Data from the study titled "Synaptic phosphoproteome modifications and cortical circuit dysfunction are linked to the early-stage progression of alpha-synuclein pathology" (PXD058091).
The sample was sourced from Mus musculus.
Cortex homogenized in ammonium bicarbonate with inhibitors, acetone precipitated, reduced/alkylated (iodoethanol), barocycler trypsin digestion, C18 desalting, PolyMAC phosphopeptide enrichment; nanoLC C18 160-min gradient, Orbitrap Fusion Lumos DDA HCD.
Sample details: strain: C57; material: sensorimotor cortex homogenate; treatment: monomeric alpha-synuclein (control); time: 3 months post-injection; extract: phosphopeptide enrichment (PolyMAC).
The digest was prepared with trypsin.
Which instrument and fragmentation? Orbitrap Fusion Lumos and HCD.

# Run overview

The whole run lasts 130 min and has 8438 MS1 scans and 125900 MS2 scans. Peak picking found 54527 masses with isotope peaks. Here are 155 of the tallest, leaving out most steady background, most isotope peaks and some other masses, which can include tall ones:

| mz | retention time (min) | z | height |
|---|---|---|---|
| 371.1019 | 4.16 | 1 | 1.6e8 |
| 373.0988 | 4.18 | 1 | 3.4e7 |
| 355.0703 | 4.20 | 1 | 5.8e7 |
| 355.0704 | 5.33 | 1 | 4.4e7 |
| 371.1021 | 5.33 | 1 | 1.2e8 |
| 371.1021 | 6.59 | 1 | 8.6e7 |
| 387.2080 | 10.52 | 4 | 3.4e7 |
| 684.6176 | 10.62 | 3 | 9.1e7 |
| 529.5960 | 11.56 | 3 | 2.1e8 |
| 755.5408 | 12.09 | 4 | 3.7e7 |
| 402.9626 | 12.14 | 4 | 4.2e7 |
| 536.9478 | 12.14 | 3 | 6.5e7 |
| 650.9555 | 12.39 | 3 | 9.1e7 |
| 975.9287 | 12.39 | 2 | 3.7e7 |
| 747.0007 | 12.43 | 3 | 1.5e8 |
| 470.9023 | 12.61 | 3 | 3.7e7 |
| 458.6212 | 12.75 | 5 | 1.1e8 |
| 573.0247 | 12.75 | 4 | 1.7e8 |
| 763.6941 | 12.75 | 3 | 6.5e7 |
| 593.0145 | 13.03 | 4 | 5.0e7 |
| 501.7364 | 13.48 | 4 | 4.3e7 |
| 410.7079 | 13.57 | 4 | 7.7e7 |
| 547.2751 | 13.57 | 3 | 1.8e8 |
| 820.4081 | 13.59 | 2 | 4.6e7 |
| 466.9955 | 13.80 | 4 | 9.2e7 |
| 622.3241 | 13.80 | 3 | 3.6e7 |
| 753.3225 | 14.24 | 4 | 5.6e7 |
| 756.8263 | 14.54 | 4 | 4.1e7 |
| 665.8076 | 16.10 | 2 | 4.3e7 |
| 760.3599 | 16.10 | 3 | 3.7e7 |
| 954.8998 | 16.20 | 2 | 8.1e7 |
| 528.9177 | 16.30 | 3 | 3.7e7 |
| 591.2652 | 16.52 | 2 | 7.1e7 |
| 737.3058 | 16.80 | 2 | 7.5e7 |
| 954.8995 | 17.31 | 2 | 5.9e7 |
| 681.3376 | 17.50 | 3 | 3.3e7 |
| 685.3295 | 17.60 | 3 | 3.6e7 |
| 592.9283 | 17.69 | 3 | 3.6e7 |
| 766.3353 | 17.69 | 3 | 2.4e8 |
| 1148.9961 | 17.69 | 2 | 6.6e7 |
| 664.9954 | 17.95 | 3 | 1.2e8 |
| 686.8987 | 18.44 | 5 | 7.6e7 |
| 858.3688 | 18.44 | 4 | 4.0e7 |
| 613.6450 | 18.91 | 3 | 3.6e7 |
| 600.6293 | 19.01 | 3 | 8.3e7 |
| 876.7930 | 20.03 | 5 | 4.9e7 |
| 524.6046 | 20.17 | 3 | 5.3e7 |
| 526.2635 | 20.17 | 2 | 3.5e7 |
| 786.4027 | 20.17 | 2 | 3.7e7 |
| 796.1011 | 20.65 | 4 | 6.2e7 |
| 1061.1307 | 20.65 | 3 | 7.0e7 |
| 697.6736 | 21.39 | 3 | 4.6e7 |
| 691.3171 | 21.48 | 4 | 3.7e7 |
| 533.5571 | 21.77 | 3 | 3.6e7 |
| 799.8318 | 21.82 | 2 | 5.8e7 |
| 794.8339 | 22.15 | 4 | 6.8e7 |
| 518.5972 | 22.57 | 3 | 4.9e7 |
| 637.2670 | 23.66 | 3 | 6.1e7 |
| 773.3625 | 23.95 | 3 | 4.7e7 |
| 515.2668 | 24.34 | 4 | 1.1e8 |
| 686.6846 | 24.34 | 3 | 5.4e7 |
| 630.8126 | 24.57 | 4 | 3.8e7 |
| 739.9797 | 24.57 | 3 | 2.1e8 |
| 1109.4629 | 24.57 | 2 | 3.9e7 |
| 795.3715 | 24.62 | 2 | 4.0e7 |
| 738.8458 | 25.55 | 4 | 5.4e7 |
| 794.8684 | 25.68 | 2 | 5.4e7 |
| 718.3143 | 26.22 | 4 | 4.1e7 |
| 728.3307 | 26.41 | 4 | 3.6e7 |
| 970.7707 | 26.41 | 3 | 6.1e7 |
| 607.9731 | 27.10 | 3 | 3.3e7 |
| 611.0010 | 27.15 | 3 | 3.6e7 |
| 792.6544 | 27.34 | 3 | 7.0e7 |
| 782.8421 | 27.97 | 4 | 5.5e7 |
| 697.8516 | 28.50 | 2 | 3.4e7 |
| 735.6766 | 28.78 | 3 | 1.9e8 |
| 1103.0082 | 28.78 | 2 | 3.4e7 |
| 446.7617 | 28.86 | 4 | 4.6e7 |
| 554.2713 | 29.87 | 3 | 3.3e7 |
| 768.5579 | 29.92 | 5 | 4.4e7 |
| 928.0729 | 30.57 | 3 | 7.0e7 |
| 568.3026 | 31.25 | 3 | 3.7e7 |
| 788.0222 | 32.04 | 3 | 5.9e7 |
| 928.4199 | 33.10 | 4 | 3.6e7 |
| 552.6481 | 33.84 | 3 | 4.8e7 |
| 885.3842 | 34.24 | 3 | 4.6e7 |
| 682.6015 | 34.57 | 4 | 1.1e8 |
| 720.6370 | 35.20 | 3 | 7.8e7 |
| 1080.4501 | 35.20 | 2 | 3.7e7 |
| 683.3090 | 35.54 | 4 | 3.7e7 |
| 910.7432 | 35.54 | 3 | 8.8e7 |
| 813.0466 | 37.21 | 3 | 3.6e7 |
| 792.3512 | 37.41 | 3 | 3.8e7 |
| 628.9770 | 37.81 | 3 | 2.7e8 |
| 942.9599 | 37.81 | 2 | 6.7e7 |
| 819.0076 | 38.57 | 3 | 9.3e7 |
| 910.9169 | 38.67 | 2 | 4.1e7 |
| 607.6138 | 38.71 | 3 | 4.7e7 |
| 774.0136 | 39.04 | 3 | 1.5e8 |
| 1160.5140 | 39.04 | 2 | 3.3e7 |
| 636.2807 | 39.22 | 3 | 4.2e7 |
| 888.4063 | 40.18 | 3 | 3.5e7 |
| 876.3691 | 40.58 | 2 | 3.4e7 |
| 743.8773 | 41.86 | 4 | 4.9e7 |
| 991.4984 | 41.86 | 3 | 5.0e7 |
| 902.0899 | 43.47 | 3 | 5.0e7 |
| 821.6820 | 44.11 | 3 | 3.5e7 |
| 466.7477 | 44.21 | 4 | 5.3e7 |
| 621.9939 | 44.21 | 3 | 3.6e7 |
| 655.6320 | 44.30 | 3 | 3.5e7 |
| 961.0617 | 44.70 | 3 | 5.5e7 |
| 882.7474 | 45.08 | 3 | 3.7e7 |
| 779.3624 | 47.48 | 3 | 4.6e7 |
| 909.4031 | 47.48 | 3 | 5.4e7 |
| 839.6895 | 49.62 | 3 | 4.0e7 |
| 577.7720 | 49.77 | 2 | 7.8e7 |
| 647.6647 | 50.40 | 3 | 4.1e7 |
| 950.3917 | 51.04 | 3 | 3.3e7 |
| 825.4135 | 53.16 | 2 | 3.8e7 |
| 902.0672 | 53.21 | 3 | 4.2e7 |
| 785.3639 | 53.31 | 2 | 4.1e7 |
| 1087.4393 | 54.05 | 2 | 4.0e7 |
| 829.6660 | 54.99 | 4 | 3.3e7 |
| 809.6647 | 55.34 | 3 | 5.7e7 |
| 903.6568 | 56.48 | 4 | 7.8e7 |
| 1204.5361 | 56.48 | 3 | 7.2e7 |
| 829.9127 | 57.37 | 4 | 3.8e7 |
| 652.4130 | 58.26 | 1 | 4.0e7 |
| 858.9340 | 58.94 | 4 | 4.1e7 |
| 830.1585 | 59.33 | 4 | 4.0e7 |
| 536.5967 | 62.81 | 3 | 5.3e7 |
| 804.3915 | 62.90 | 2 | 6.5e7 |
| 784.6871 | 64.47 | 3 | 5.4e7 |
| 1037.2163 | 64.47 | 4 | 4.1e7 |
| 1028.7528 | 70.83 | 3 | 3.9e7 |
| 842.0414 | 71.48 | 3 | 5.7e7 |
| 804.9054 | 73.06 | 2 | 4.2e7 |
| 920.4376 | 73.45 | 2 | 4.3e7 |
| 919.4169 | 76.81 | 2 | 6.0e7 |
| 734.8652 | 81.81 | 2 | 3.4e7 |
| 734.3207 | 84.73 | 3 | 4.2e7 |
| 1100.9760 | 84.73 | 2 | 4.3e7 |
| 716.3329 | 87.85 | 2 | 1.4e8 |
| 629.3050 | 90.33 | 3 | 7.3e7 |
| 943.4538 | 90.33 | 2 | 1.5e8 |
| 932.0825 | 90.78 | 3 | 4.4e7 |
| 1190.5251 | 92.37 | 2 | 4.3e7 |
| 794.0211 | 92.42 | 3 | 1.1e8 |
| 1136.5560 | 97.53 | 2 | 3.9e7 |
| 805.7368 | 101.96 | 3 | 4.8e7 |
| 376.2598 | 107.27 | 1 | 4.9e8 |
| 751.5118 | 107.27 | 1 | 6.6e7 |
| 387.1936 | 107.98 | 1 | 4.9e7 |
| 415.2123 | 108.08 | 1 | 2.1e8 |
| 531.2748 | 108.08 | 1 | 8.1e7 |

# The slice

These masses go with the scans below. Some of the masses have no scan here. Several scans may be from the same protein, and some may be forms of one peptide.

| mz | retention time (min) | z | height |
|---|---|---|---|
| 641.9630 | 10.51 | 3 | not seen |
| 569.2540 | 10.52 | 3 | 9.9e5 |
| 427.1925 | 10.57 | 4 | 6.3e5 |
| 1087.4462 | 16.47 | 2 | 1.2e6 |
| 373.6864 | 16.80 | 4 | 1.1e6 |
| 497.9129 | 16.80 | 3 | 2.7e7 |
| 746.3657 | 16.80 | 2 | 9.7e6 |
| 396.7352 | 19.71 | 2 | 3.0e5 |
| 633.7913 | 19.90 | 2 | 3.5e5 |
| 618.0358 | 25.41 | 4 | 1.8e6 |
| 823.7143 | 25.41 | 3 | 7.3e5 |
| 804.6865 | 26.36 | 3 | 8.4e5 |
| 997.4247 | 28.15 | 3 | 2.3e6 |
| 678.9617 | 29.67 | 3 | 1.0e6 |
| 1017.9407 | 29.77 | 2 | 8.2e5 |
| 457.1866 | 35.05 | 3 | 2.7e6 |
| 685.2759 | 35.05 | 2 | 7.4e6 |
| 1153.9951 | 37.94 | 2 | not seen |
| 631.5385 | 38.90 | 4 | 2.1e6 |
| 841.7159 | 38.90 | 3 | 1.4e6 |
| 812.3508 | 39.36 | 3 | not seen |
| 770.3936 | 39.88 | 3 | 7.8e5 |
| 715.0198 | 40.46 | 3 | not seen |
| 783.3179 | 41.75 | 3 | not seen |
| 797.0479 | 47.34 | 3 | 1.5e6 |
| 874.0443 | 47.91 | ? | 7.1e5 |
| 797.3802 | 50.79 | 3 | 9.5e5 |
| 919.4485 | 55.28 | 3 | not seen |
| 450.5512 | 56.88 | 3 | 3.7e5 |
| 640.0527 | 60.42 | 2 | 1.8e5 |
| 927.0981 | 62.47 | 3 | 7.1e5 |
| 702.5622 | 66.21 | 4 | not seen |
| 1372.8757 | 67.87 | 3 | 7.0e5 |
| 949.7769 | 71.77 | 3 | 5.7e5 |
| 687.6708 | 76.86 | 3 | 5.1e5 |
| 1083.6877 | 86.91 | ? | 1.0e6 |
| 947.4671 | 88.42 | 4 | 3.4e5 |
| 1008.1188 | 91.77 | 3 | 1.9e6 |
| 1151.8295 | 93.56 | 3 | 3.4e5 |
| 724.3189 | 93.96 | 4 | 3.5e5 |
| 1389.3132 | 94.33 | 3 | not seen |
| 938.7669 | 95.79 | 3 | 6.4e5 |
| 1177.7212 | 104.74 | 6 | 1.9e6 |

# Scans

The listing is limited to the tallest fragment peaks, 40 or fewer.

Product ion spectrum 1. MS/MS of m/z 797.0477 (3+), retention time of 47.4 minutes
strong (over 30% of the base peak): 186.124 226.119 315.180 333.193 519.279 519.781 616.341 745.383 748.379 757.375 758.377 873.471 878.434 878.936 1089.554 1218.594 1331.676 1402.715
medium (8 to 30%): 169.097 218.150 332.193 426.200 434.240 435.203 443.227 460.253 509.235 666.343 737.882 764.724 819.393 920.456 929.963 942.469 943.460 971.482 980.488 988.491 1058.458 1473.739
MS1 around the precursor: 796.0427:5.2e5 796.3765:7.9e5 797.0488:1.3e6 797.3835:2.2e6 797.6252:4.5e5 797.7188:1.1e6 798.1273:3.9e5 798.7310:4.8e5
Suggested sequence: GKFTTS(ph)DVAAIETDKEGVQNAK
ID confidence: 95%
Competing matches: none
Source protein: Hexokinase-1 (Hk1, P17710)
Peak labels: 169.097: b2-NH3, 186.124: b2, 218.150: y2, 315.180: b3-H2O, 332.193: y3, 333.193: b3, 434.240: b4, 443.227: y4-NH3, 460.253: y4, 616.341: y6, 666.343: y12 2+, 745.383: y7, 873.471: y8, 878.936: y17-H3PO4 2+, 971.482: y9-NH3, 980.488: b19-H3PO4 2+, 1058.458: b10, 1089.554: y10, 1218.594: y11, 1331.676: y12, 1402.715: y13, 1473.739: y14

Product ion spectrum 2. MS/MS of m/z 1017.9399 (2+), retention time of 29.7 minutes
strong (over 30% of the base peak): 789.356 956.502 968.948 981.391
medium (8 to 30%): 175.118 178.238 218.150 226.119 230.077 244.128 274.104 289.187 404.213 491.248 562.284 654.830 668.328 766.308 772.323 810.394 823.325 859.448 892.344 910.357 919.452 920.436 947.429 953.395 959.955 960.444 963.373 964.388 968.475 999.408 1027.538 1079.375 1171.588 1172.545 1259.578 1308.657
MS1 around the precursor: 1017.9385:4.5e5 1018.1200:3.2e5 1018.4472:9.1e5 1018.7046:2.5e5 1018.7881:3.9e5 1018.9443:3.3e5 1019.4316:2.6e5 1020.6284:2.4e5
Suggested sequence: ISEDS(ph)N(deam)HGSAPPSLASDAAK
ID confidence: 90%
Competing matches: none
Source protein: 1-phosphatidylinositol 4,5-bisphosphate phosphodiesterase beta-1 (Plcb1, Q9Z1B3)
Peak labels: 218.150: y2, 274.104: int(ASD), 289.187: y3, 404.213: y4, 491.248: y5, 562.284: y6, 654.830: y14 2+, 766.308: b7-H3PO4, 823.325: b8-H3PO4, 859.448: y9, 910.357: b9-H3PO4, 956.502: y10, 968.948: p-H3PO4 2+, 981.391: b10-H3PO4, 1027.538: y11, 1079.375: b10, 1171.588: y13, 1308.657: y14

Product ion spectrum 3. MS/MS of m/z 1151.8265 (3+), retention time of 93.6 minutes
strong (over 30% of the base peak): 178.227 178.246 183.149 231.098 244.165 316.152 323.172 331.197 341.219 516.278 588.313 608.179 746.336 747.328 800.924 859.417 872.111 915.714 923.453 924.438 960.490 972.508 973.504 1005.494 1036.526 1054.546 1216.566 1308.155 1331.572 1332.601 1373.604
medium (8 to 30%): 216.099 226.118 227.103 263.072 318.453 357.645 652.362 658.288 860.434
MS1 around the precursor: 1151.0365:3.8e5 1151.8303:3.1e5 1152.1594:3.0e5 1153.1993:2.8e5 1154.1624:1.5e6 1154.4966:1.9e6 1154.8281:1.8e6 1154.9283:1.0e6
Suggested sequence: T(ph)PGLS(ph)QSLALSSDESLDM(ox)IDDEILDDGQSPK with an M+1 precursor
ID confidence: 10%
Competing matches: T(ph)PGLSQS(ph)LALSSDESLDM(ox)IDDEILDDGQSPK with an M+1 precursor (confidence 10%); TPGLSQS(ph)LALS(ph)SDESLDM(ox)IDDEILDDGQSPK with an M+1 precursor (confidence 10%); TPGLS(ph)QS(ph)LALSSDESLDM(ox)IDDEILDDGQSPK with an M+1 precursor (confidence 5%)
Too few site-determining ions to place the modification firmly.
Source protein: Neurabin-1 (Ppp1r9a, Q7TN74), if the peptide is right
Peak labels (best match): 244.165: y2, 316.152: y6 2+, 331.197: y3, 516.278: y5, 746.336: y7, 859.417: y8, 972.508: y9, 973.504: y9 iso1, 1216.566: y11, 1331.572: y12

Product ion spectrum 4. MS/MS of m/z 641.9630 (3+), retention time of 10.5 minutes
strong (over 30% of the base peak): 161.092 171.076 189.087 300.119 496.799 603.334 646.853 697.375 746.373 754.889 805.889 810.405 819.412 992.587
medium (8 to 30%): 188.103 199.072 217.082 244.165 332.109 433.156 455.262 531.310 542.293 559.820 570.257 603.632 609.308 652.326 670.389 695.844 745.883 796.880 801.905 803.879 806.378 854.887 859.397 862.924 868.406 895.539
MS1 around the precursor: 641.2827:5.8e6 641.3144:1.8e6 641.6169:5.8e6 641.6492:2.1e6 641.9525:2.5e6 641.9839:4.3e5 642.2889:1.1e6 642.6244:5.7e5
Suggested sequence: TSEDTSSGS(ph)PPKKSPGGPK
ID confidence: 98%
Competing matches: none
Source protein: Apoptosis inhibitor 5 (Api5, O35841)
Peak labels: 161.092: a2, 171.076: b2-H2O, 189.087: b2, 199.072: int(SE-H2O), 217.082: int(SE), 244.165: y2, 300.119: b3-H2O, 332.109: int(SED), 433.156: b4, 455.262: y5, 496.799: y10 2+, 531.310: y11-H3PO4 2+, 542.293: y6, 559.820: y12-H3PO4 2+, 603.334: y13-H3PO4 2+, 609.308: p-H3PO4 3+, 646.853: y14-H3PO4 2+, 652.326: y13 2+, 670.389: y7, 695.844: y14 2+, 697.375: y15-H3PO4 2+, 746.373: y15 2+, 754.889: y16-H3PO4 2+, 803.879: y16 2+, 819.412: y17-H3PO4 2+, 859.397: y17-H2O 2+, 862.924: y18-H3PO4 2+, 868.406: y17 2+, 895.539: y9, 992.587: y10

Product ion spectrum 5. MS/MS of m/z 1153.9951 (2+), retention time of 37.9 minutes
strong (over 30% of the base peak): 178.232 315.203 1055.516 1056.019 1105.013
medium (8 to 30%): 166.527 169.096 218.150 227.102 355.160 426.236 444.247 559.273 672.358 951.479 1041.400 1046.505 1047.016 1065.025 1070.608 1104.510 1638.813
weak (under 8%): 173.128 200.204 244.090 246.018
Suggested sequence: KGS(ph)AEGSS(ph)DEEGKLVIDEPAK with an M+1 precursor
ID confidence: 35%
Competing matches: KGSAEGS(ph)S(ph)DEEGKLVIDEPAK with an M+1 precursor (confidence 35%); KGS(ph)AEGS(ph)SDEEGKLVIDEPAK with an M+1 precursor (confidence 20%)
Too few site-determining ions to place the modification firmly.
Source protein: Hepatoma-derived growth factor (Hdgf, P51859)
Peak labels (best match): 169.096: b2-NH3, 218.150: y2, 315.203: y3, 426.236: y4-H2O, 444.247: y4, 559.273: y5, 672.358: y6, 1104.510: p-H3PO4 2+, 1105.013: p-H3PO4 2+ iso1

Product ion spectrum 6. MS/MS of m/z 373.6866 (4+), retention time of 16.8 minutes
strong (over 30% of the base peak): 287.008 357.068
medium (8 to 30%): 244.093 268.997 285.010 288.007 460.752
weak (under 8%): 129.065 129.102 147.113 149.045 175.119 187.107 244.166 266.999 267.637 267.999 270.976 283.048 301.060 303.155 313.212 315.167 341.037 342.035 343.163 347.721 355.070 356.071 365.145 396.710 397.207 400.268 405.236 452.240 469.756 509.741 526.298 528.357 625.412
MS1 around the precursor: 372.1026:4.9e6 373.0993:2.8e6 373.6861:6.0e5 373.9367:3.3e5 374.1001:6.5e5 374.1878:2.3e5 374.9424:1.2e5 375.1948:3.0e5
Suggested sequence: AGDVLEDS(ph)PKRPK
ID confidence: 90%
Competing matches: none
Source protein: Hepatoma-derived growth factor (Hdgf, P51859)
Peak labels: 129.065: b2, 129.102: y1-H2O, 147.113: y1, 244.093: b3, 244.166: y2, 303.155: y7 3+, 313.212: y5 2+, 315.167: a4, 343.163: b4, 347.721: y6-H3PO4 2+, 396.710: y6 2+, 400.268: y3, 405.236: y7-H3PO4 2+, 469.756: y8-H3PO4 2+, 509.741: y8-H2O 2+, 526.298: y9-H3PO4 2+, 528.357: y4, 625.412: y5

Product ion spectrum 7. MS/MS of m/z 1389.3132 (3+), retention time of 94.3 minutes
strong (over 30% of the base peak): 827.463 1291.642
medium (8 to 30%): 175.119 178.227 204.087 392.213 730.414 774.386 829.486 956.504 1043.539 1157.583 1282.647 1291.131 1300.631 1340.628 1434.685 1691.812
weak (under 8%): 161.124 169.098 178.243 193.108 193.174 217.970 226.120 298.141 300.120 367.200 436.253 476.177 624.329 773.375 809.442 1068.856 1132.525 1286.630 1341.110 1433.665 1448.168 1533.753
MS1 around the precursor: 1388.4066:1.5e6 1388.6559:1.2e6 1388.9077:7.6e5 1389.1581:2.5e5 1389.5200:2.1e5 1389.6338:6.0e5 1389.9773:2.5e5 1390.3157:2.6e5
Suggested sequence: GSSDSLDSLS(ph)PRTEAVS(ph)PTVSQLSAVFENSEPPGALTSGK with an M+1 precursor
ID confidence: 10%
Competing matches: GSSDS(ph)LDSLSPRTEAVS(ph)PTVSQLSAVFENSEPPGALTSGK with an M+1 precursor (confidence 10%); GSS(ph)DSLDSLSPRTEAVS(ph)PTVSQLSAVFENSEPPGALTSGK with an M+1 precursor (confidence 10%); GS(ph)SDSLDSLSPRTEAVS(ph)PTVSQLSAVFENSEPPGALTSGK with an M+1 precursor (confidence 5%)
Too few site-determining ions to place the modification firmly.
Source protein: Neurabin-1 (Ppp1r9a, Q7TN74), if the peptide is right
Peak labels (best match): 226.120: int(PGA), 392.213: y4, 436.253: int(PPGAL), 730.414: y8, 809.442: y9-H2O, 827.463: y9, 956.504: y10, 1043.539: y11, 1132.525: b22-H3PO4 2+, 1157.583: y12, 1286.630: y13, 1291.642: y25 2+, 1433.665: y14

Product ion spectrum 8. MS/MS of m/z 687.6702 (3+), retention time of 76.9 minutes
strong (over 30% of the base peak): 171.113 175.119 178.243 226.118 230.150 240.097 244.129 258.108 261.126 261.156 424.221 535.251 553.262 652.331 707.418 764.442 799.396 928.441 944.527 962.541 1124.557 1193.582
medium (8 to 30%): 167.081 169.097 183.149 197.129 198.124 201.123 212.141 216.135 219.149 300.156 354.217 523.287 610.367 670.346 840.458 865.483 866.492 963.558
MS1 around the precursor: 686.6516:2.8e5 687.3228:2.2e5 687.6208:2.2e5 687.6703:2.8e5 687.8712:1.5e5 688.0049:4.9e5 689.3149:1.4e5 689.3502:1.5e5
Suggested sequence: GLEQLTKS(ph)PVEFVEYNK
ID confidence: 80%
Competing matches: GLEQLT(ph)KSPVEFVEYNK (confidence 20%)
Too few site-determining ions to place the modification firmly.
Source protein: 1-phosphatidylinositol 4,5-bisphosphate phosphodiesterase beta-1 (Plcb1, Q9Z1B3)
Peak labels (best match): 171.113: b2, 197.129: int(PV), 212.141: int(TK-H2O), 230.150: int(TK), 240.097: int(EQ-H2O), 244.129: y2-NH3, 258.108: int(EQ), 261.156: y2, 300.156: b3, 424.221: y3, 523.287: b5-H2O, 535.251: y4-H2O, 553.262: y4, 652.331: y5, 799.396: y6, 928.441: y7, 1124.557: y9, 1193.582: y10-H3PO4

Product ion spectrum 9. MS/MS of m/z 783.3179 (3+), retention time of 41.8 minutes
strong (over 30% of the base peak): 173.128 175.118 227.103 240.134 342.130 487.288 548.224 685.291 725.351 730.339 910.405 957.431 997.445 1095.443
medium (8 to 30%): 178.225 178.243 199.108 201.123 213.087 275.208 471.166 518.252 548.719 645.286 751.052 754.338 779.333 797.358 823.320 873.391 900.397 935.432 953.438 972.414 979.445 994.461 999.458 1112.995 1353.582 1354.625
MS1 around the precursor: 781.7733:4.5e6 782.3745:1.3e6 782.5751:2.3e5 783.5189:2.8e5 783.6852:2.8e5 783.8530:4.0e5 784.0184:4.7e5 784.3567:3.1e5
Suggested sequence: SLSNSNPDIS(ph)GTPTS(ph)PDDEVR
ID confidence: 30%
Competing matches: SLSNS(ph)NPDISGTPTS(ph)PDDEVR (confidence 25%); SLS(ph)NSNPDISGTPTS(ph)PDDEVR (confidence 15%); SLSNSNPDISGT(ph)PTS(ph)PDDEVR (confidence 10%)
Too few site-determining ions to place the modification firmly.
Source protein: Dedicator of cytokinesis protein 7 (Dock7, Q8R1A4), if the peptide is right
Peak labels (best match): 173.128: a2, 175.118: y1, 201.123: b2, 518.252: y4, 548.224: y9 2+, 730.339: y6, 797.358: b8-H2O, 900.397: y8-H3PO4, 997.445: b10-H3PO4, 1095.443: b10

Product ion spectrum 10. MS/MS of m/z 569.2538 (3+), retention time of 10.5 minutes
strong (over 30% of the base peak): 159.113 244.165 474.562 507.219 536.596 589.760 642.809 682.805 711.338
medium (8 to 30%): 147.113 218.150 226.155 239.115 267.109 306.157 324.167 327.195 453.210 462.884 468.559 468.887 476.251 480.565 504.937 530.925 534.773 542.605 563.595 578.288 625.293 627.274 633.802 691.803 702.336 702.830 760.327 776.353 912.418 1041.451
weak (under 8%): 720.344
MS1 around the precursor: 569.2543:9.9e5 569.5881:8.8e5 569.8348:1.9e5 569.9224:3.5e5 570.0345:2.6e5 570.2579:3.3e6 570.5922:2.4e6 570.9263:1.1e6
Suggested sequence: SVHESGQNHRYS(ph)PK
ID confidence: 99%
Competing matches: none
Source protein: Neurabin-1 (Ppp1r9a, Q7TN74)
Peak labels: 147.113: y1, 159.113: a2, 226.155: y2-H2O, 239.115: int(HE-CO), 244.165: y2, 267.109: int(HE), 306.157: b3-H2O, 324.167: b3, 453.210: b4, 476.251: y4-H3PO4, 507.219: y12 3+, 534.773: y9-H3PO4 2+, 536.596: p-H3PO4 3+, 578.288: y10-H3PO4 2+, 627.274: y10 2+, 642.809: y11-H3PO4 2+, 682.805: b12-H3PO4 2+, 691.803: y11 2+, 711.338: y12-H3PO4 2+, 760.327: y12 2+

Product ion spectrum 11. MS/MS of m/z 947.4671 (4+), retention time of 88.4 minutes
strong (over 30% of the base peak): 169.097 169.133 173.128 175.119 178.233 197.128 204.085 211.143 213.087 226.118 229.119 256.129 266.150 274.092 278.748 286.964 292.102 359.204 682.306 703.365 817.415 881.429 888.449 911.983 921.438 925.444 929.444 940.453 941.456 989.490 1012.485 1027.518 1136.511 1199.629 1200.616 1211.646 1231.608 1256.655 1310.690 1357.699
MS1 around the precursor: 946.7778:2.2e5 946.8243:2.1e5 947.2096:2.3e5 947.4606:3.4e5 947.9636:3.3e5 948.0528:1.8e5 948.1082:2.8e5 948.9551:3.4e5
Suggested sequence: TTAGTYSS(ph)PPPASYSTLQAPALSVTGPITANSEQIAR with an M+1 precursor
ID confidence: 30%
Competing matches: TTAGTYS(ph)SPPPASYSTLQAPALSVTGPITANSEQIAR with an M+1 precursor (confidence 10%); TTAGTYSSPPPAS(ph)YSTLQAPALSVTGPITANSEQIAR with an M+1 precursor (confidence 5%); TTAGTYSSPPPASYS(ph)TLQAPALSVTGPITANSEQIAR with an M+1 precursor (confidence 5%)
Too few site-determining ions to place the modification firmly.
Source protein: TOM1-like protein 2 (Tom1l2, Q5SRX1), if the peptide is right
Peak labels (best match): 175.119: y1, 256.129: b3-H2O, 266.150: int(PPA), 682.306: b7, 703.365: y6, 817.415: y7, 888.449: y8, 989.490: y9, 1199.629: y11, 1256.655: y12, 1357.699: y13

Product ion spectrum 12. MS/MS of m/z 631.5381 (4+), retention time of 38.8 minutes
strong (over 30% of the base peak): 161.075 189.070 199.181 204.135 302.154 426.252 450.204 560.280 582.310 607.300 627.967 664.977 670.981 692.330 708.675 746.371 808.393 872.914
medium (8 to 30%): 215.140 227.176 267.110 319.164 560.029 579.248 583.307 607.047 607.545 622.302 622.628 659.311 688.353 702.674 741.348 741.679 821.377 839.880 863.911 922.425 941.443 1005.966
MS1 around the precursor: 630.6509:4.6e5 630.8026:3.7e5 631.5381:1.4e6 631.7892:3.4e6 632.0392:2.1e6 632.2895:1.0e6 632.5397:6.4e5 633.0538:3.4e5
Suggested sequence: GMIIEHEGDRPAS(ph)KTEIEMDGK
ID confidence: 98%
Competing matches: none
Source protein: Sodium/calcium exchanger 1 (Q9ET74)
Peak labels: 161.075: a2, 189.070: b2, 199.181: int(II-CO), 204.135: y2, 227.176: int(II), 267.110: int(EH), 302.154: b3, 319.164: y3, 450.204: y4, 560.280: y10-H3PO4 2+, 579.248: y5, 607.047: p-H3PO4 4+, 607.300: p-H3PO4 4+ iso1, 607.545: p-H3PO4 4+ iso2, 692.330: y6, 808.393: y15-H3PO4 2+, 821.377: y7, 872.914: y16-H3PO4 2+, 922.425: y8, 941.443: y17-H3PO4 2+, 1005.966: y18-H3PO4 2+

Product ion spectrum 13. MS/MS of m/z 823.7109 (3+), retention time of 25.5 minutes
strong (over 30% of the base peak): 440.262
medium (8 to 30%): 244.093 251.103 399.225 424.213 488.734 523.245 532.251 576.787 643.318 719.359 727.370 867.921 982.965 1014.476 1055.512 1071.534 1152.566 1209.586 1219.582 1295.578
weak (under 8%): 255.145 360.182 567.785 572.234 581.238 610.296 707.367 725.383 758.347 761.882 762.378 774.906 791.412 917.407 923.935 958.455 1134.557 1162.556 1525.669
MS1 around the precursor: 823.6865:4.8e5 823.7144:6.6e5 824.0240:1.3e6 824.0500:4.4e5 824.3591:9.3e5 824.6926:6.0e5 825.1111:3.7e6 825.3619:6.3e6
Suggested sequence: RQLS(ph)HDQESVGPPSLDGQHSSK
ID confidence: 90%
Competing matches: none
Source protein: Rho GTPase-activating protein 21 (Arhgap21, Q6DFV3)
Peak labels: 244.093: int(DQ), 360.182: b6-H3PO4 2+, 424.213: b7-H3PO4 2+, 488.734: b8-H3PO4 2+, 532.251: b9-H3PO4 2+, 567.785: y11-H2O 2+, 572.234: b9-H2O 2+, 576.787: y11 2+, 581.238: b9 2+, 610.296: b11-H3PO4 2+, 643.318: y6, 719.359: b6-H3PO4, 758.347: y7, 958.455: y9, 1055.512: y10, 1134.557: y11-H2O, 1152.566: y11, 1162.556: b10-H3PO4, 1209.586: y12, 1219.582: b11-H3PO4

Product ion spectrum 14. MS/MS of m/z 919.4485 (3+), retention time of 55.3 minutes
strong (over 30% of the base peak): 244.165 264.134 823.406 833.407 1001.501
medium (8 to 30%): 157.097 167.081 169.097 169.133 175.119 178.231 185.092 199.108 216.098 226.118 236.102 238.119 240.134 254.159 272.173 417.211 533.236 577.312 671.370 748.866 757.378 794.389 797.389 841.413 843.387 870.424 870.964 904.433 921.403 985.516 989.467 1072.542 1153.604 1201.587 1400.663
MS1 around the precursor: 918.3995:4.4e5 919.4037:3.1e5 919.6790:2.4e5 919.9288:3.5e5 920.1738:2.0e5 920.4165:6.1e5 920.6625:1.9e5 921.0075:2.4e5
Suggested sequence: AKAAETVPDLPS(ph)PPTEAPAPASNTSTR
ID confidence: 85%
Competing matches: none
Source protein: TOM1-like protein 2 (Tom1l2, Q5SRX1)
Peak labels: 175.119: y1, 240.134: int(APA), 417.211: y8 2+, 671.370: b7, 748.866: y15 2+, 833.407: y8, 904.433: y9, 1001.501: y10, 1072.542: y11, 1201.587: y12

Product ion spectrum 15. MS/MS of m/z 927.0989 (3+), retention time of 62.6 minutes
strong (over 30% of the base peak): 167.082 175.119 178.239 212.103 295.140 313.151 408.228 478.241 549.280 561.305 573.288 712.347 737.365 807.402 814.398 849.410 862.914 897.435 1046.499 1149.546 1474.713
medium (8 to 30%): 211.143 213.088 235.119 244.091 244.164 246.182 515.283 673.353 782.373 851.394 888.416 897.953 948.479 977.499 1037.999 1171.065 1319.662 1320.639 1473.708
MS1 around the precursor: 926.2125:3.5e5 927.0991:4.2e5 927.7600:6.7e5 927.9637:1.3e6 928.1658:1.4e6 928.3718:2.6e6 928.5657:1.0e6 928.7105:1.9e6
Suggested sequence: LPNTYPNSPS(ph)PGPGGLGGSVHYATMAR with an M+1 precursor
ID confidence: 95%
Competing matches: LPNTYPNS(ph)PSPGPGGLGGSVHYATMAR with an M+1 precursor (confidence 5%)
Too few site-determining ions to place the modification firmly.
Source protein: Dedicator of cytokinesis protein 7 (Dock7, Q8R1A4)
Peak labels (best match): 175.119: y1, 211.143: b2, 212.103: int(PN), 295.140: int(PNT-H2O), 313.151: int(PNT), 408.228: b4-H2O, 478.241: y4, 549.280: y5, 712.347: y6, 737.365: y15 2+, 782.373: b7-H2O, 814.398: y17 2+, 849.410: y7, 897.435: y19-H3PO4 2+, 948.479: y8, 1046.499: y22-H3PO4 2+, 1149.546: y11, 1319.662: y13, 1473.708: y15, 1474.713: y15 iso1

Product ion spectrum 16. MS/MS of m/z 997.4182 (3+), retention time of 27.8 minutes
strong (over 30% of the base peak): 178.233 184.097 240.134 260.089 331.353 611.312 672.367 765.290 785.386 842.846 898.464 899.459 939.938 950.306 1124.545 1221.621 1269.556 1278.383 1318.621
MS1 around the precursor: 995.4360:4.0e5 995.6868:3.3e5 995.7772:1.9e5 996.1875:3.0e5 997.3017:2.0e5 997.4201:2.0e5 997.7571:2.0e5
Suggested sequence: unidentified

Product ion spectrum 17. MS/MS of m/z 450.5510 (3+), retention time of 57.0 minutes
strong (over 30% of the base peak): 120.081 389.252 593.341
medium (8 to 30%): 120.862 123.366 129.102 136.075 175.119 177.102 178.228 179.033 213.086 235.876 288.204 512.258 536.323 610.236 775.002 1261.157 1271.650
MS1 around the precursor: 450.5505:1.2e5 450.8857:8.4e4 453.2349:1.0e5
Suggested sequence: RTS(ph)QGFGFTLR
ID confidence: 65%
Competing matches: RT(ph)SQGFGFTLR (confidence 35%)
Too few site-determining ions to place the modification firmly.
Source protein: Rho GTPase-activating protein 21 (Arhgap21, Q6DFV3)
Peak labels (best match): 120.081: immonium F, 175.119: y1, 288.204: y2, 389.252: y3, 512.258: b5-H3PO4, 536.323: y4, 593.341: y5, 610.236: b5

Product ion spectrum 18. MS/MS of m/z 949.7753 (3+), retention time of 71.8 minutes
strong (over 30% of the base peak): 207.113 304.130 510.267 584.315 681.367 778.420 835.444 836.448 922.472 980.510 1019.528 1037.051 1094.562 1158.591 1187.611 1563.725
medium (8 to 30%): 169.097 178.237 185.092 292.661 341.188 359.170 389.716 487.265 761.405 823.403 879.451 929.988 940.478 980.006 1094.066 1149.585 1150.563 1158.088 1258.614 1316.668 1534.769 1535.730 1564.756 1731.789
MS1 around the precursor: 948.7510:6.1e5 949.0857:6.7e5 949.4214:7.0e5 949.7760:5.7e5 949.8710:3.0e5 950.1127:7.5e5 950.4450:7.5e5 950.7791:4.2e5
Suggested sequence: S(ph)FSMQDLTTIRGDGAPAPSGPPPPGTGR
ID confidence: 55%
Competing matches: SFS(ph)MQDLTTIRGDGAPAPSGPPPPGTGR (confidence 35%)
Too few site-determining ions to place the modification firmly.
Source protein: Receptor expression-enhancing protein 1 (Reep1, Q8BGH4)
Peak labels (best match): 169.097: int(AP), 185.092: int(PS), 292.661: y6 2+, 304.130: b3-H3PO4, 341.188: y7 2+, 389.716: y8 2+, 487.265: y5, 510.267: y11 2+, 584.315: y6, 681.367: y7, 778.420: y8, 835.444: y9, 836.448: y9 iso1, 922.472: y10, 980.006: y21 2+, 1019.528: y11, 1094.066: y23 2+, 1149.585: y24-NH3 2+, 1158.088: y24 2+, 1158.591: y24 2+ iso1, 1187.611: y13, 1258.614: y26-NH3 2+

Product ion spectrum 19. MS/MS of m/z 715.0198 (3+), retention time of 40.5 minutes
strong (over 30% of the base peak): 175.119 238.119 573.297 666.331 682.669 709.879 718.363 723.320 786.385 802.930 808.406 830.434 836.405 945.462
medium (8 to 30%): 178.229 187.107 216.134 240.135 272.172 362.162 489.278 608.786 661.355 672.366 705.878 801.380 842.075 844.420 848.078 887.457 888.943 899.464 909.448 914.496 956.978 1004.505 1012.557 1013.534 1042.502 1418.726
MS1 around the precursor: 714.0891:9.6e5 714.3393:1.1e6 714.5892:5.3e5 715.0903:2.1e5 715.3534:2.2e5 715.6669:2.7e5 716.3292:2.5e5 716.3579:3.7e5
Suggested sequence: TTS(ph)PASVPTAHLIHQTTGSR with an M+1 precursor
ID confidence: 50%
Competing matches: TT(ph)SPASVPTAHLIHQTTGSR with an M+1 precursor (confidence 20%); T(ph)TSPASVPTAHLIHQTTGSR with an M+1 precursor (confidence 15%)
Too few site-determining ions to place the modification firmly.
Source protein: Rho GTPase-activating protein 21 (Arhgap21, Q6DFV3)
Peak labels (best match): 175.119: y1, 573.297: b12-H3PO4 2+, 661.355: y12 2+, 709.879: y13 2+, 786.385: y7, 802.930: y15 2+, 899.464: y8, 1012.557: y9, 1418.726: y13

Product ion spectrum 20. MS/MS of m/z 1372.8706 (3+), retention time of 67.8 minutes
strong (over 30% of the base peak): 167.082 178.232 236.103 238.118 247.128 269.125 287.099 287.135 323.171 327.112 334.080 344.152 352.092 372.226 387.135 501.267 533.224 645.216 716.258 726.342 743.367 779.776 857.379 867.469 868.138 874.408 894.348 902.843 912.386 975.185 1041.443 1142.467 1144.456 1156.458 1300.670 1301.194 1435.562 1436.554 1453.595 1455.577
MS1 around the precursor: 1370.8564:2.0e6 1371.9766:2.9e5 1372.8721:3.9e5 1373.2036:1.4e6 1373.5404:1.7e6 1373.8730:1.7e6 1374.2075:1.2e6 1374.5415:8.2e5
Suggested sequence: AASGITNQMSIDELS(ph)PC(cam)EEEAPSS(ph)PAEDEHNQNGNLD
ID confidence: 35%
Competing matches: AASGITNQMSIDELS(ph)PC(cam)EEEAPS(ph)SPAEDEHNQNGNLD (confidence 15%); AASGITNQMSIDELSPC(cam)EEEAPS(ph)S(ph)PAEDEHNQNGNLD (confidence 5%)
Too few site-determining ions to place the modification firmly.
Source protein: Dual specificity calcium/calmodulin-dependent 3',5'-cyclic nucleotide phosphodiesterase 1B (Pde1b, Q01065), if the peptide is right
Peak labels (best match): 247.128: y2, 269.125: b4-H2O, 287.135: b4, 334.080: int(PSS(ph)-H2O), 352.092: int(PSS(ph)), 387.135: int(PC(cam)E), 501.267: b6, 645.216: int(PC(cam)EEE), 716.258: int(PC(cam)EEEA), 726.342: b8-NH3, 743.367: b8, 857.379: b9-NH3, 874.408: b9, 1435.562: y13-NH3, 1436.554: y13-NH3 iso1

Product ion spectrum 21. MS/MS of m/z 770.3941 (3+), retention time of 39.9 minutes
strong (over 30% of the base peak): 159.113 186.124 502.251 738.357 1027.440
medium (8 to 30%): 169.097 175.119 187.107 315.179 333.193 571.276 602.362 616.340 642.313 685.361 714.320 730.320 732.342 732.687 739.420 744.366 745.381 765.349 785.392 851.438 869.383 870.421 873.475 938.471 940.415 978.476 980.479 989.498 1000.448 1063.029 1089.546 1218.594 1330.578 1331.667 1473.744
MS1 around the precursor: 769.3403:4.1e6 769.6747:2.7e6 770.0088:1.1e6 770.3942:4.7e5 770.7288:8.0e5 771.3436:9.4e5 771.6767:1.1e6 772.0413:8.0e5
Relative to scan 1, the neutral mass is about 79.96 Da lighter. Shared peaks include scan 1's b3, y6, y7, y8, y10, y11, y12 and y14. Shifted by that mass: scan 1's b10 to 978.476.
Suggested sequence: GKFTTSDVAAIETDKEGVQNAK
ID confidence: 99%
Competing matches: none
Source protein: Hexokinase-1 (Hk1, P17710)
Peak labels: 169.097: b2-NH3, 186.124: b2, 315.179: b3-H2O, 333.193: b3, 616.340: y6, 745.381: y7, 873.475: y8, 938.471: y18 2+, 978.476: b10, 980.479: b19-H2O 2+, 989.498: b19 2+, 1089.546: y10, 1218.594: y11, 1331.667: y12, 1473.744: y14

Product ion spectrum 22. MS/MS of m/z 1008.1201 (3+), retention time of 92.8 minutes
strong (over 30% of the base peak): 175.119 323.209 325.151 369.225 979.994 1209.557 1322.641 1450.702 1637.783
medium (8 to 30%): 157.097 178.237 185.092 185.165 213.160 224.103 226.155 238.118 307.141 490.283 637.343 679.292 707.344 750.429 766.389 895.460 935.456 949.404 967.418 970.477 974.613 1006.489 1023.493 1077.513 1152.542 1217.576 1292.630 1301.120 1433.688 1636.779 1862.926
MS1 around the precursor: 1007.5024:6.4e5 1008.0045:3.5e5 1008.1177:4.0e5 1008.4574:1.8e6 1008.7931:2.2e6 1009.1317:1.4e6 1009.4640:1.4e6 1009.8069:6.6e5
Suggested sequence: KSEPSS(ph)PDHGSSAIEQDLAALDAEMTQK
ID confidence: 25%
Competing matches: KS(ph)EPSSPDHGSSAIEQDLAALDAEMTQK (confidence 10%); KSEPS(ph)SPDHGSSAIEQDLAALDAEMTQK (confidence 10%); KSEPSSPDHGSS(ph)AIEQDLAALDAEMTQK (confidence 5%)
Too few site-determining ions to place the modification firmly.
Source protein: 1-phosphatidylinositol 4,5-bisphosphate phosphodiesterase beta-1 (Plcb1, Q9Z1B3), if the peptide is right
Peak labels (best match): 707.344: y6, 935.456: y8, 1006.489: y9, 1077.513: y10, 1209.557: b24-H3PO4 2+, 1433.688: y13

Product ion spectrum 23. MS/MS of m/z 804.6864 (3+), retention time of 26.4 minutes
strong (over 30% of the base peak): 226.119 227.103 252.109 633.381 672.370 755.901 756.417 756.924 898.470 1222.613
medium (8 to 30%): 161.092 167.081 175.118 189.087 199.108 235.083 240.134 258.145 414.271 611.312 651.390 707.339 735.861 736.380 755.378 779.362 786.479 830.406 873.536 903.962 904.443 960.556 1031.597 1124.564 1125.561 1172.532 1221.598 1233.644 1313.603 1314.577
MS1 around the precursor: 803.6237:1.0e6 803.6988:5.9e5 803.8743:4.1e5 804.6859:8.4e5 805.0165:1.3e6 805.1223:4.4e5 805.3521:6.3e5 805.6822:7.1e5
Suggested sequence: TSNSVEKT(ph)PS(ph)PPEPEPAGTAQK
ID confidence: 20%
Competing matches: TSNS(ph)VEKTPS(ph)PPEPEPAGTAQK (confidence 15%); TSNS(ph)VEKT(ph)PSPPEPEPAGTAQK (confidence 15%)
Too few site-determining ions to place the modification firmly.
Source protein: Breast carcinoma-amplified sequence 1 homolog (Bcas1, Q80YN3), if the peptide is right
Peak labels (best match): 161.092: a2, 189.087: b2, 226.119: int(PAG), 258.145: y2-NH3, 611.312: y12 2+, 672.370: y7, 898.470: y9, 1124.564: y11, 1125.561: y11 iso1

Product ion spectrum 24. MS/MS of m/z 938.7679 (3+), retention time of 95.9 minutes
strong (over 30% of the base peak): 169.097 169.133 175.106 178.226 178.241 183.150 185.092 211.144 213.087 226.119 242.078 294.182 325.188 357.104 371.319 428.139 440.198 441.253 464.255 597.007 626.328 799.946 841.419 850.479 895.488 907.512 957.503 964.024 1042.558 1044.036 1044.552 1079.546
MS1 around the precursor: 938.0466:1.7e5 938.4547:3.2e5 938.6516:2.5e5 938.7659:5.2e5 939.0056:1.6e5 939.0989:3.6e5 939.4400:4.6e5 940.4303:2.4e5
Suggested sequence: T(ph)TSGDDAC(cam)NLTSFRPATLTVANFFK
ID confidence: 50%
Competing matches: TT(ph)SGDDAC(cam)NLTSFRPATLTVANFFK (confidence 30%); TTS(ph)GDDAC(cam)NLTSFRPATLTVANFFK (confidence 10%)
Too few site-determining ions to place the modification firmly.
Source protein: Dedicator of cytokinesis protein 7 (Dock7, Q8R1A4)
Peak labels (best match): 185.092: b2-H3PO4, 294.182: y2, 441.253: y3, 626.328: y5, 799.946: y14 2+, 964.024: y17 2+, 1044.036: y18 2+, 1079.546: y19 2+

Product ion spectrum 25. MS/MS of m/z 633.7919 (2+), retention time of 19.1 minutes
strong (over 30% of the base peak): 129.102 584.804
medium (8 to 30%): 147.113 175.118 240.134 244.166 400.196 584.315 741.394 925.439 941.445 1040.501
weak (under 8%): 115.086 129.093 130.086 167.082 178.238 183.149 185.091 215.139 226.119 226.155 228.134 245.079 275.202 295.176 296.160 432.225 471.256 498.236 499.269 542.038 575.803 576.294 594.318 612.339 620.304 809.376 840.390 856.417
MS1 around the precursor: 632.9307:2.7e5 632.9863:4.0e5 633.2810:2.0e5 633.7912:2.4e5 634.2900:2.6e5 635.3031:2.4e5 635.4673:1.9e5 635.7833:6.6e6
Suggested sequence: RAGDVLEDS(ph)PK
ID confidence: 99%
Competing matches: none
Source protein: Hepatoma-derived growth factor (Hdgf, P51859)
Peak labels: 129.102: y1-H2O, 130.086: y1-NH3, 147.113: y1, 226.155: y2-H2O, 244.166: y2, 245.079: int(ED), 400.196: b4, 499.269: b5, 584.804: p-H3PO4 2+, 612.339: b6, 741.394: b7, 856.417: b8, 925.439: b9-H3PO4, 941.445: y9-H3PO4

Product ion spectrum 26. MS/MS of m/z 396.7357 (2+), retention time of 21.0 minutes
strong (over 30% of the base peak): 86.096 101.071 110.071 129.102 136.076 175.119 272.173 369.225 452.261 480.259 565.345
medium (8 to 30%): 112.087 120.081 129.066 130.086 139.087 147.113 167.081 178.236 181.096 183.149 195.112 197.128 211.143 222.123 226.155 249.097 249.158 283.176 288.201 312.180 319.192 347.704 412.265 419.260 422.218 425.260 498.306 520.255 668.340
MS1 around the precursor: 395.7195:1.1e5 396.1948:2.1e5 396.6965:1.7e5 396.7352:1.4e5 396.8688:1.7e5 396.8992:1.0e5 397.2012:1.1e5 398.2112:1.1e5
Suggested sequence: unknown

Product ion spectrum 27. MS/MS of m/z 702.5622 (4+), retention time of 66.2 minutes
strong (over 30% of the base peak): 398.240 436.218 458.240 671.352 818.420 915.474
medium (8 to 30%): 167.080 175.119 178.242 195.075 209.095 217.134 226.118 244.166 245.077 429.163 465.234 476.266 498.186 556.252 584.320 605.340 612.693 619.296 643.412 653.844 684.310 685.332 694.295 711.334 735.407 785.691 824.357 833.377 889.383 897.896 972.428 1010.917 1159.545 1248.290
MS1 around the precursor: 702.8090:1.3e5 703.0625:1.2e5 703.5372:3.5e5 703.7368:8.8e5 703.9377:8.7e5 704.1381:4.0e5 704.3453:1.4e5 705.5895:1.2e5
Suggested sequence: NKDGKDQGEPVS(ph)PSEDEPFSWPGPK
ID confidence: 90%
Competing matches: none
Source protein: Rho GTPase-activating protein 21 (Arhgap21, Q6DFV3)
Peak labels: 226.118: b2-NH3, 244.166: y2, 245.077: int(ED), 398.240: y4, 429.163: int(PSED), 458.240: y8 2+, 584.320: y5, 619.296: b12-H3PO4 2+, 671.352: y6, 711.334: b14-H3PO4 2+, 818.420: y7, 833.377: b16-H3PO4 2+, 897.896: b17-H3PO4 2+, 915.474: y8, 1159.545: y10

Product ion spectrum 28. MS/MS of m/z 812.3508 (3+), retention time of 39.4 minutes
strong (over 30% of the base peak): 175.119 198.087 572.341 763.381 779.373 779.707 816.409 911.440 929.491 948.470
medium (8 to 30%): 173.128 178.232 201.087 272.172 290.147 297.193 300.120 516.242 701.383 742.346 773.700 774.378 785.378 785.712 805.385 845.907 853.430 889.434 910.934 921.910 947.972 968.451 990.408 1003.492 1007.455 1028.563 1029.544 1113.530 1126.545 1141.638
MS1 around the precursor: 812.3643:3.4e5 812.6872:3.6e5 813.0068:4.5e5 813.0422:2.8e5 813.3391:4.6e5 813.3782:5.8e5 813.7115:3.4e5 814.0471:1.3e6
Suggested sequence: GSAEGS(ph)S(ph)DEEGKLVIDEPAKEK
ID confidence: 55%
Competing matches: GS(ph)AEGS(ph)SDEEGKLVIDEPAKEK (confidence 20%); GS(ph)AEGSS(ph)DEEGKLVIDEPAKEK (confidence 15%)
Too few site-determining ions to place the modification firmly.
Source protein: Hepatoma-derived growth factor (Hdgf, P51859)
Peak labels (best match): 198.087: b3-H2O, 297.193: int(PAK), 572.341: y5, 701.383: y6, 816.409: y7, 929.491: y8, 968.451: y17-H3PO4 2+, 1028.563: y9, 1141.638: y10

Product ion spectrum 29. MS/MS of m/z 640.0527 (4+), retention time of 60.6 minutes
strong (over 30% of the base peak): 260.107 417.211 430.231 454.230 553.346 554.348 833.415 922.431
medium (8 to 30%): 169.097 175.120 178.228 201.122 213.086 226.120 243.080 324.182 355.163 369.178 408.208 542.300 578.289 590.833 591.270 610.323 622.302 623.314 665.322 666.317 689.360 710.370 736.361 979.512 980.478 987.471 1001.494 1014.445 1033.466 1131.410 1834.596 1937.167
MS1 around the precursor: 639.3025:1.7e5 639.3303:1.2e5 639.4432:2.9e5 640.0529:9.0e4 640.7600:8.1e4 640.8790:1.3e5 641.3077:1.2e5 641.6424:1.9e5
Against scan 14, the neutral mass is about 199.14 Da lighter. Recurring here: scan 14's y1, y8 and y8 2+.
Suggested sequence: AAET(ph)VPDLPSPPTEAPAPASNTSTR
ID confidence: 50%
Competing matches: AAETVPDLPS(ph)PPTEAPAPASNTSTR (confidence 35%)
Too few site-determining ions to place the modification firmly.
Source protein: TOM1-like protein 2 (Tom1l2, Q5SRX1)
Peak labels (best match): 175.120: y1, 355.163: b4-H3PO4, 369.178: int(EAPA), 408.208: y8-H2O 2+, 417.211: y8 2+, 454.230: b5-H3PO4, 578.289: y5, 665.322: y6, 666.317: b7-H3PO4, 736.361: y7, 833.415: y8

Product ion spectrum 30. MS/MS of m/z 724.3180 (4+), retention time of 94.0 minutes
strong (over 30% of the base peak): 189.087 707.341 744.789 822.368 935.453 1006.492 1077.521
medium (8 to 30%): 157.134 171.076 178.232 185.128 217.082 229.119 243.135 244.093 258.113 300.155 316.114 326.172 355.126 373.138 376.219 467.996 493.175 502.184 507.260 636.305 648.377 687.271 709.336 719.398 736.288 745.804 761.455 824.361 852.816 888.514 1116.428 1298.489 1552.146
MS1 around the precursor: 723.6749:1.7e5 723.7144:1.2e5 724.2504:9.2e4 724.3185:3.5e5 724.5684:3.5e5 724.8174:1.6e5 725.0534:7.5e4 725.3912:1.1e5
Suggested sequence: SEPSS(ph)PDHGSSAIEQDLAALDAEMTQK
ID confidence: 50%
Competing matches: SEPS(ph)SPDHGSSAIEQDLAALDAEMTQK (confidence 15%); SEPSSPDHGSS(ph)AIEQDLAALDAEMTQK (confidence 15%); SEPSSPDHGS(ph)SAIEQDLAALDAEMTQK (confidence 10%)
Too few site-determining ions to place the modification firmly.
Source protein: 1-phosphatidylinositol 4,5-bisphosphate phosphodiesterase beta-1 (Plcb1, Q9Z1B3)
Peak labels (best match): 157.134: int(AI-CO), 185.128: int(AI), 189.087: a2, 217.082: b2, 229.119: int(DL), 243.135: int(IE), 244.093: int(QD), 300.155: int(DLA), 316.114: int(DAE), 355.126: int(EQD-H2O), 373.138: int(EQD), 376.219: y3, 507.260: y4, 636.305: y5, 707.341: y6, 822.368: y7, 852.816: b16 2+, 935.453: y8, 1006.492: y9, 1077.521: y10

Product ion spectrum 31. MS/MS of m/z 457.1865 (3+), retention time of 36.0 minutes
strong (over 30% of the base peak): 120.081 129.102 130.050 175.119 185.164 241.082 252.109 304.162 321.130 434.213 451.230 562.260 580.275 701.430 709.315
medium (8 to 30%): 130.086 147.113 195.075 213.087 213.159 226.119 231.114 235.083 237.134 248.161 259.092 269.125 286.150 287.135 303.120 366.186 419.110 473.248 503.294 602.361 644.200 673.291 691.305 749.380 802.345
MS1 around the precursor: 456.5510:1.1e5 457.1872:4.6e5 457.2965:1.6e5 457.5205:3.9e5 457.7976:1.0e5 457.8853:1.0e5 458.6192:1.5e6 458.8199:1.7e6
Suggested sequence: NHS(ph)LEEEFER
ID confidence: 99%
Competing matches: none
Source protein: PEX5-related protein (Pex5l, Q8C437)
Peak labels: 120.081: immonium F, 175.119: y1, 226.119: y3 2+, 235.083: b2-NH3, 241.082: int(EE-H2O), 252.109: b2, 259.092: int(EE), 286.150: y2-H2O, 287.135: y2-NH3, 304.162: y2, 321.130: b3-H3PO4, 419.110: b3, 434.213: b4-H3PO4, 451.230: y3, 562.260: y4-H2O, 580.275: y4, 691.305: y5-H2O, 709.315: y5

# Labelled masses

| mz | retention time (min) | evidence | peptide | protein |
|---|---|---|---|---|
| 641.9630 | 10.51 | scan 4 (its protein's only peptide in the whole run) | TSEDTSSGS(ph)PPKKSPGGPK | Api5 (rests on one peptide) |
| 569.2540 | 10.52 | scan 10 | SVHESGQNHRYS(ph)PK | Ppp1r9a |
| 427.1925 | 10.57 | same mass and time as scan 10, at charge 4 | SVHESGQNHRYS(ph)PK | Ppp1r9a |
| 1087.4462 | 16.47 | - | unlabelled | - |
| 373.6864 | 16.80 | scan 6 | AGDVLEDS(ph)PKRPK | Hdgf |
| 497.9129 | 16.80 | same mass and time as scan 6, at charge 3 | AGDVLEDS(ph)PKRPK | Hdgf |
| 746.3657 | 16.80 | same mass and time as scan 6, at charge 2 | AGDVLEDS(ph)PKRPK | Hdgf |
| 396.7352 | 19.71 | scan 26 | unlabelled | - |
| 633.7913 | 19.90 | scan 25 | RAGDVLEDS(ph)PK | Hdgf |
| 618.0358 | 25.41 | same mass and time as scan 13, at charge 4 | RQLS(ph)HDQESVGPPSLDGQHSSK | Arhgap21 |
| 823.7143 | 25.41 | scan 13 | RQLS(ph)HDQESVGPPSLDGQHSSK | Arhgap21 |
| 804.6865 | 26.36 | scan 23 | TSNSVEKT(ph)PS(ph)PPEPEPAGTAQK (only a guess) | Bcas1, if the peptide is right |
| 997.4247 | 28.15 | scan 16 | unlabelled | - |
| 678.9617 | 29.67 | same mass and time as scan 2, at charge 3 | ISEDS(ph)N(deam)HGSAPPSLASDAAK | Plcb1 |
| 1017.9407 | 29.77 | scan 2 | ISEDS(ph)N(deam)HGSAPPSLASDAAK | Plcb1 |
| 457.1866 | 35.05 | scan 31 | NHS(ph)LEEEFER | Pex5l |
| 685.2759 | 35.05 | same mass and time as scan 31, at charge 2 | NHS(ph)LEEEFER | Pex5l |
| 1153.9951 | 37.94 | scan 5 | KGS(ph)AEGSS(ph)DEEGKLVIDEPAK with an M+1 precursor (site uncertain) | Hdgf |
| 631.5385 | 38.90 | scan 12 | GMIIEHEGDRPAS(ph)KTEIEMDGK | Sodium/calcium exchanger 1 (Q9ET74) |
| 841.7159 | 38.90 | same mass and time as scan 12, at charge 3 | GMIIEHEGDRPAS(ph)KTEIEMDGK | Sodium/calcium exchanger 1 (Q9ET74) |
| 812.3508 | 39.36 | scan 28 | GSAEGS(ph)S(ph)DEEGKLVIDEPAKEK (site uncertain) | Hdgf |
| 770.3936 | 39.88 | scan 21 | GKFTTSDVAAIETDKEGVQNAK | Hk1 |
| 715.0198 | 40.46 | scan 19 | TTS(ph)PASVPTAHLIHQTTGSR with an M+1 precursor (site uncertain) | Arhgap21 |
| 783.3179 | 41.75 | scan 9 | SLSNSNPDIS(ph)GTPTS(ph)PDDEVR (only a guess) | Dock7, if the peptide is right |
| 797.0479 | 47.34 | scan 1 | GKFTTS(ph)DVAAIETDKEGVQNAK | Hk1 |
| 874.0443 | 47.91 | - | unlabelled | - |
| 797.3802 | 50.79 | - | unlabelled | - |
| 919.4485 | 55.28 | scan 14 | AKAAETVPDLPS(ph)PPTEAPAPASNTSTR | Tom1l2 |
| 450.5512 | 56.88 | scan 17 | RTS(ph)QGFGFTLR (site uncertain) | Arhgap21 |
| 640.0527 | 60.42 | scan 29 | AAET(ph)VPDLPSPPTEAPAPASNTSTR (site uncertain) | Tom1l2 |
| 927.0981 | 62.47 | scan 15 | LPNTYPNSPS(ph)PGPGGLGGSVHYATMAR with an M+1 precursor (site uncertain) | Dock7 |
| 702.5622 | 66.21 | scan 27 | NKDGKDQGEPVS(ph)PSEDEPFSWPGPK | Arhgap21 |
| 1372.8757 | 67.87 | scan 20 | AASGITNQMSIDELS(ph)PC(cam)EEEAPSS(ph)PAEDEHNQNGNLD (only a guess) | Pde1b, if the peptide is right |
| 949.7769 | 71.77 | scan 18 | S(ph)FSMQDLTTIRGDGAPAPSGPPPPGTGR (site uncertain) | Reep1 |
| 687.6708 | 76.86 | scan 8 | GLEQLTKS(ph)PVEFVEYNK (site uncertain) | Plcb1 |
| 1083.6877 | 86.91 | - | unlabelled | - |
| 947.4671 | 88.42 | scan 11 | TTAGTYSS(ph)PPPASYSTLQAPALSVTGPITANSEQIAR with an M+1 precursor (only a guess) | Tom1l2, if the peptide is right |
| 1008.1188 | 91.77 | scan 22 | KSEPSS(ph)PDHGSSAIEQDLAALDAEMTQK (only a guess) | Plcb1, if the peptide is right |
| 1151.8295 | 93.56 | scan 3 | T(ph)PGLS(ph)QSLALSSDESLDM(ox)IDDEILDDGQSPK with an M+1 precursor (only a guess) | Ppp1r9a, if the peptide is right |
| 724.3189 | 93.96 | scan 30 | SEPSS(ph)PDHGSSAIEQDLAALDAEMTQK (site uncertain) | Plcb1 |
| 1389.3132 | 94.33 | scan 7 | GSSDSLDSLS(ph)PRTEAVS(ph)PTVSQLSAVFENSEPPGALTSGK with an M+1 precursor (only a guess) | Ppp1r9a, if the peptide is right |
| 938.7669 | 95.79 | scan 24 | T(ph)TSGDDAC(cam)NLTSFRPATLTVANFFK (site uncertain) | Dock7 |
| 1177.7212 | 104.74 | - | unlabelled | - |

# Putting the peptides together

- Scans 2, 8 and 30: 3 peptides of 1-phosphatidylinositol 4,5-bisphosphate phosphodiesterase beta-1 (Plcb1, Q9Z1B3). These scans cover residues 575-591, 978-1004 and 1173-1192 of its 1216 residues. Scan 22 may belong here too.
- Scans 5, 6, 25 and 28: 4 peptides of Hepatoma-derived growth factor (Hdgf, P51859). These scans cover residues 126-148 and 157-170 of its 237 residues.
- Scans 13, 17, 19 and 27: 4 peptides of Rho GTPase-activating protein 21 (Arhgap21, Q6DFV3). These scans cover residues 31-55, 61-71, 313-332 and 848-869 of its 1945 residues.
- Scans 14 and 29: 2 peptides of TOM1-like protein 2 (Tom1l2, Q5SRX1). These scans cover residues 468-494 of its 507 residues. Scan 11 may belong here too.
- Scans 15 and 24: 2 peptides of Dedicator of cytokinesis protein 7 (Dock7, Q8R1A4). These scans cover residues 450-474 and 855-881 of its 2130 residues. Scan 9 may belong here too.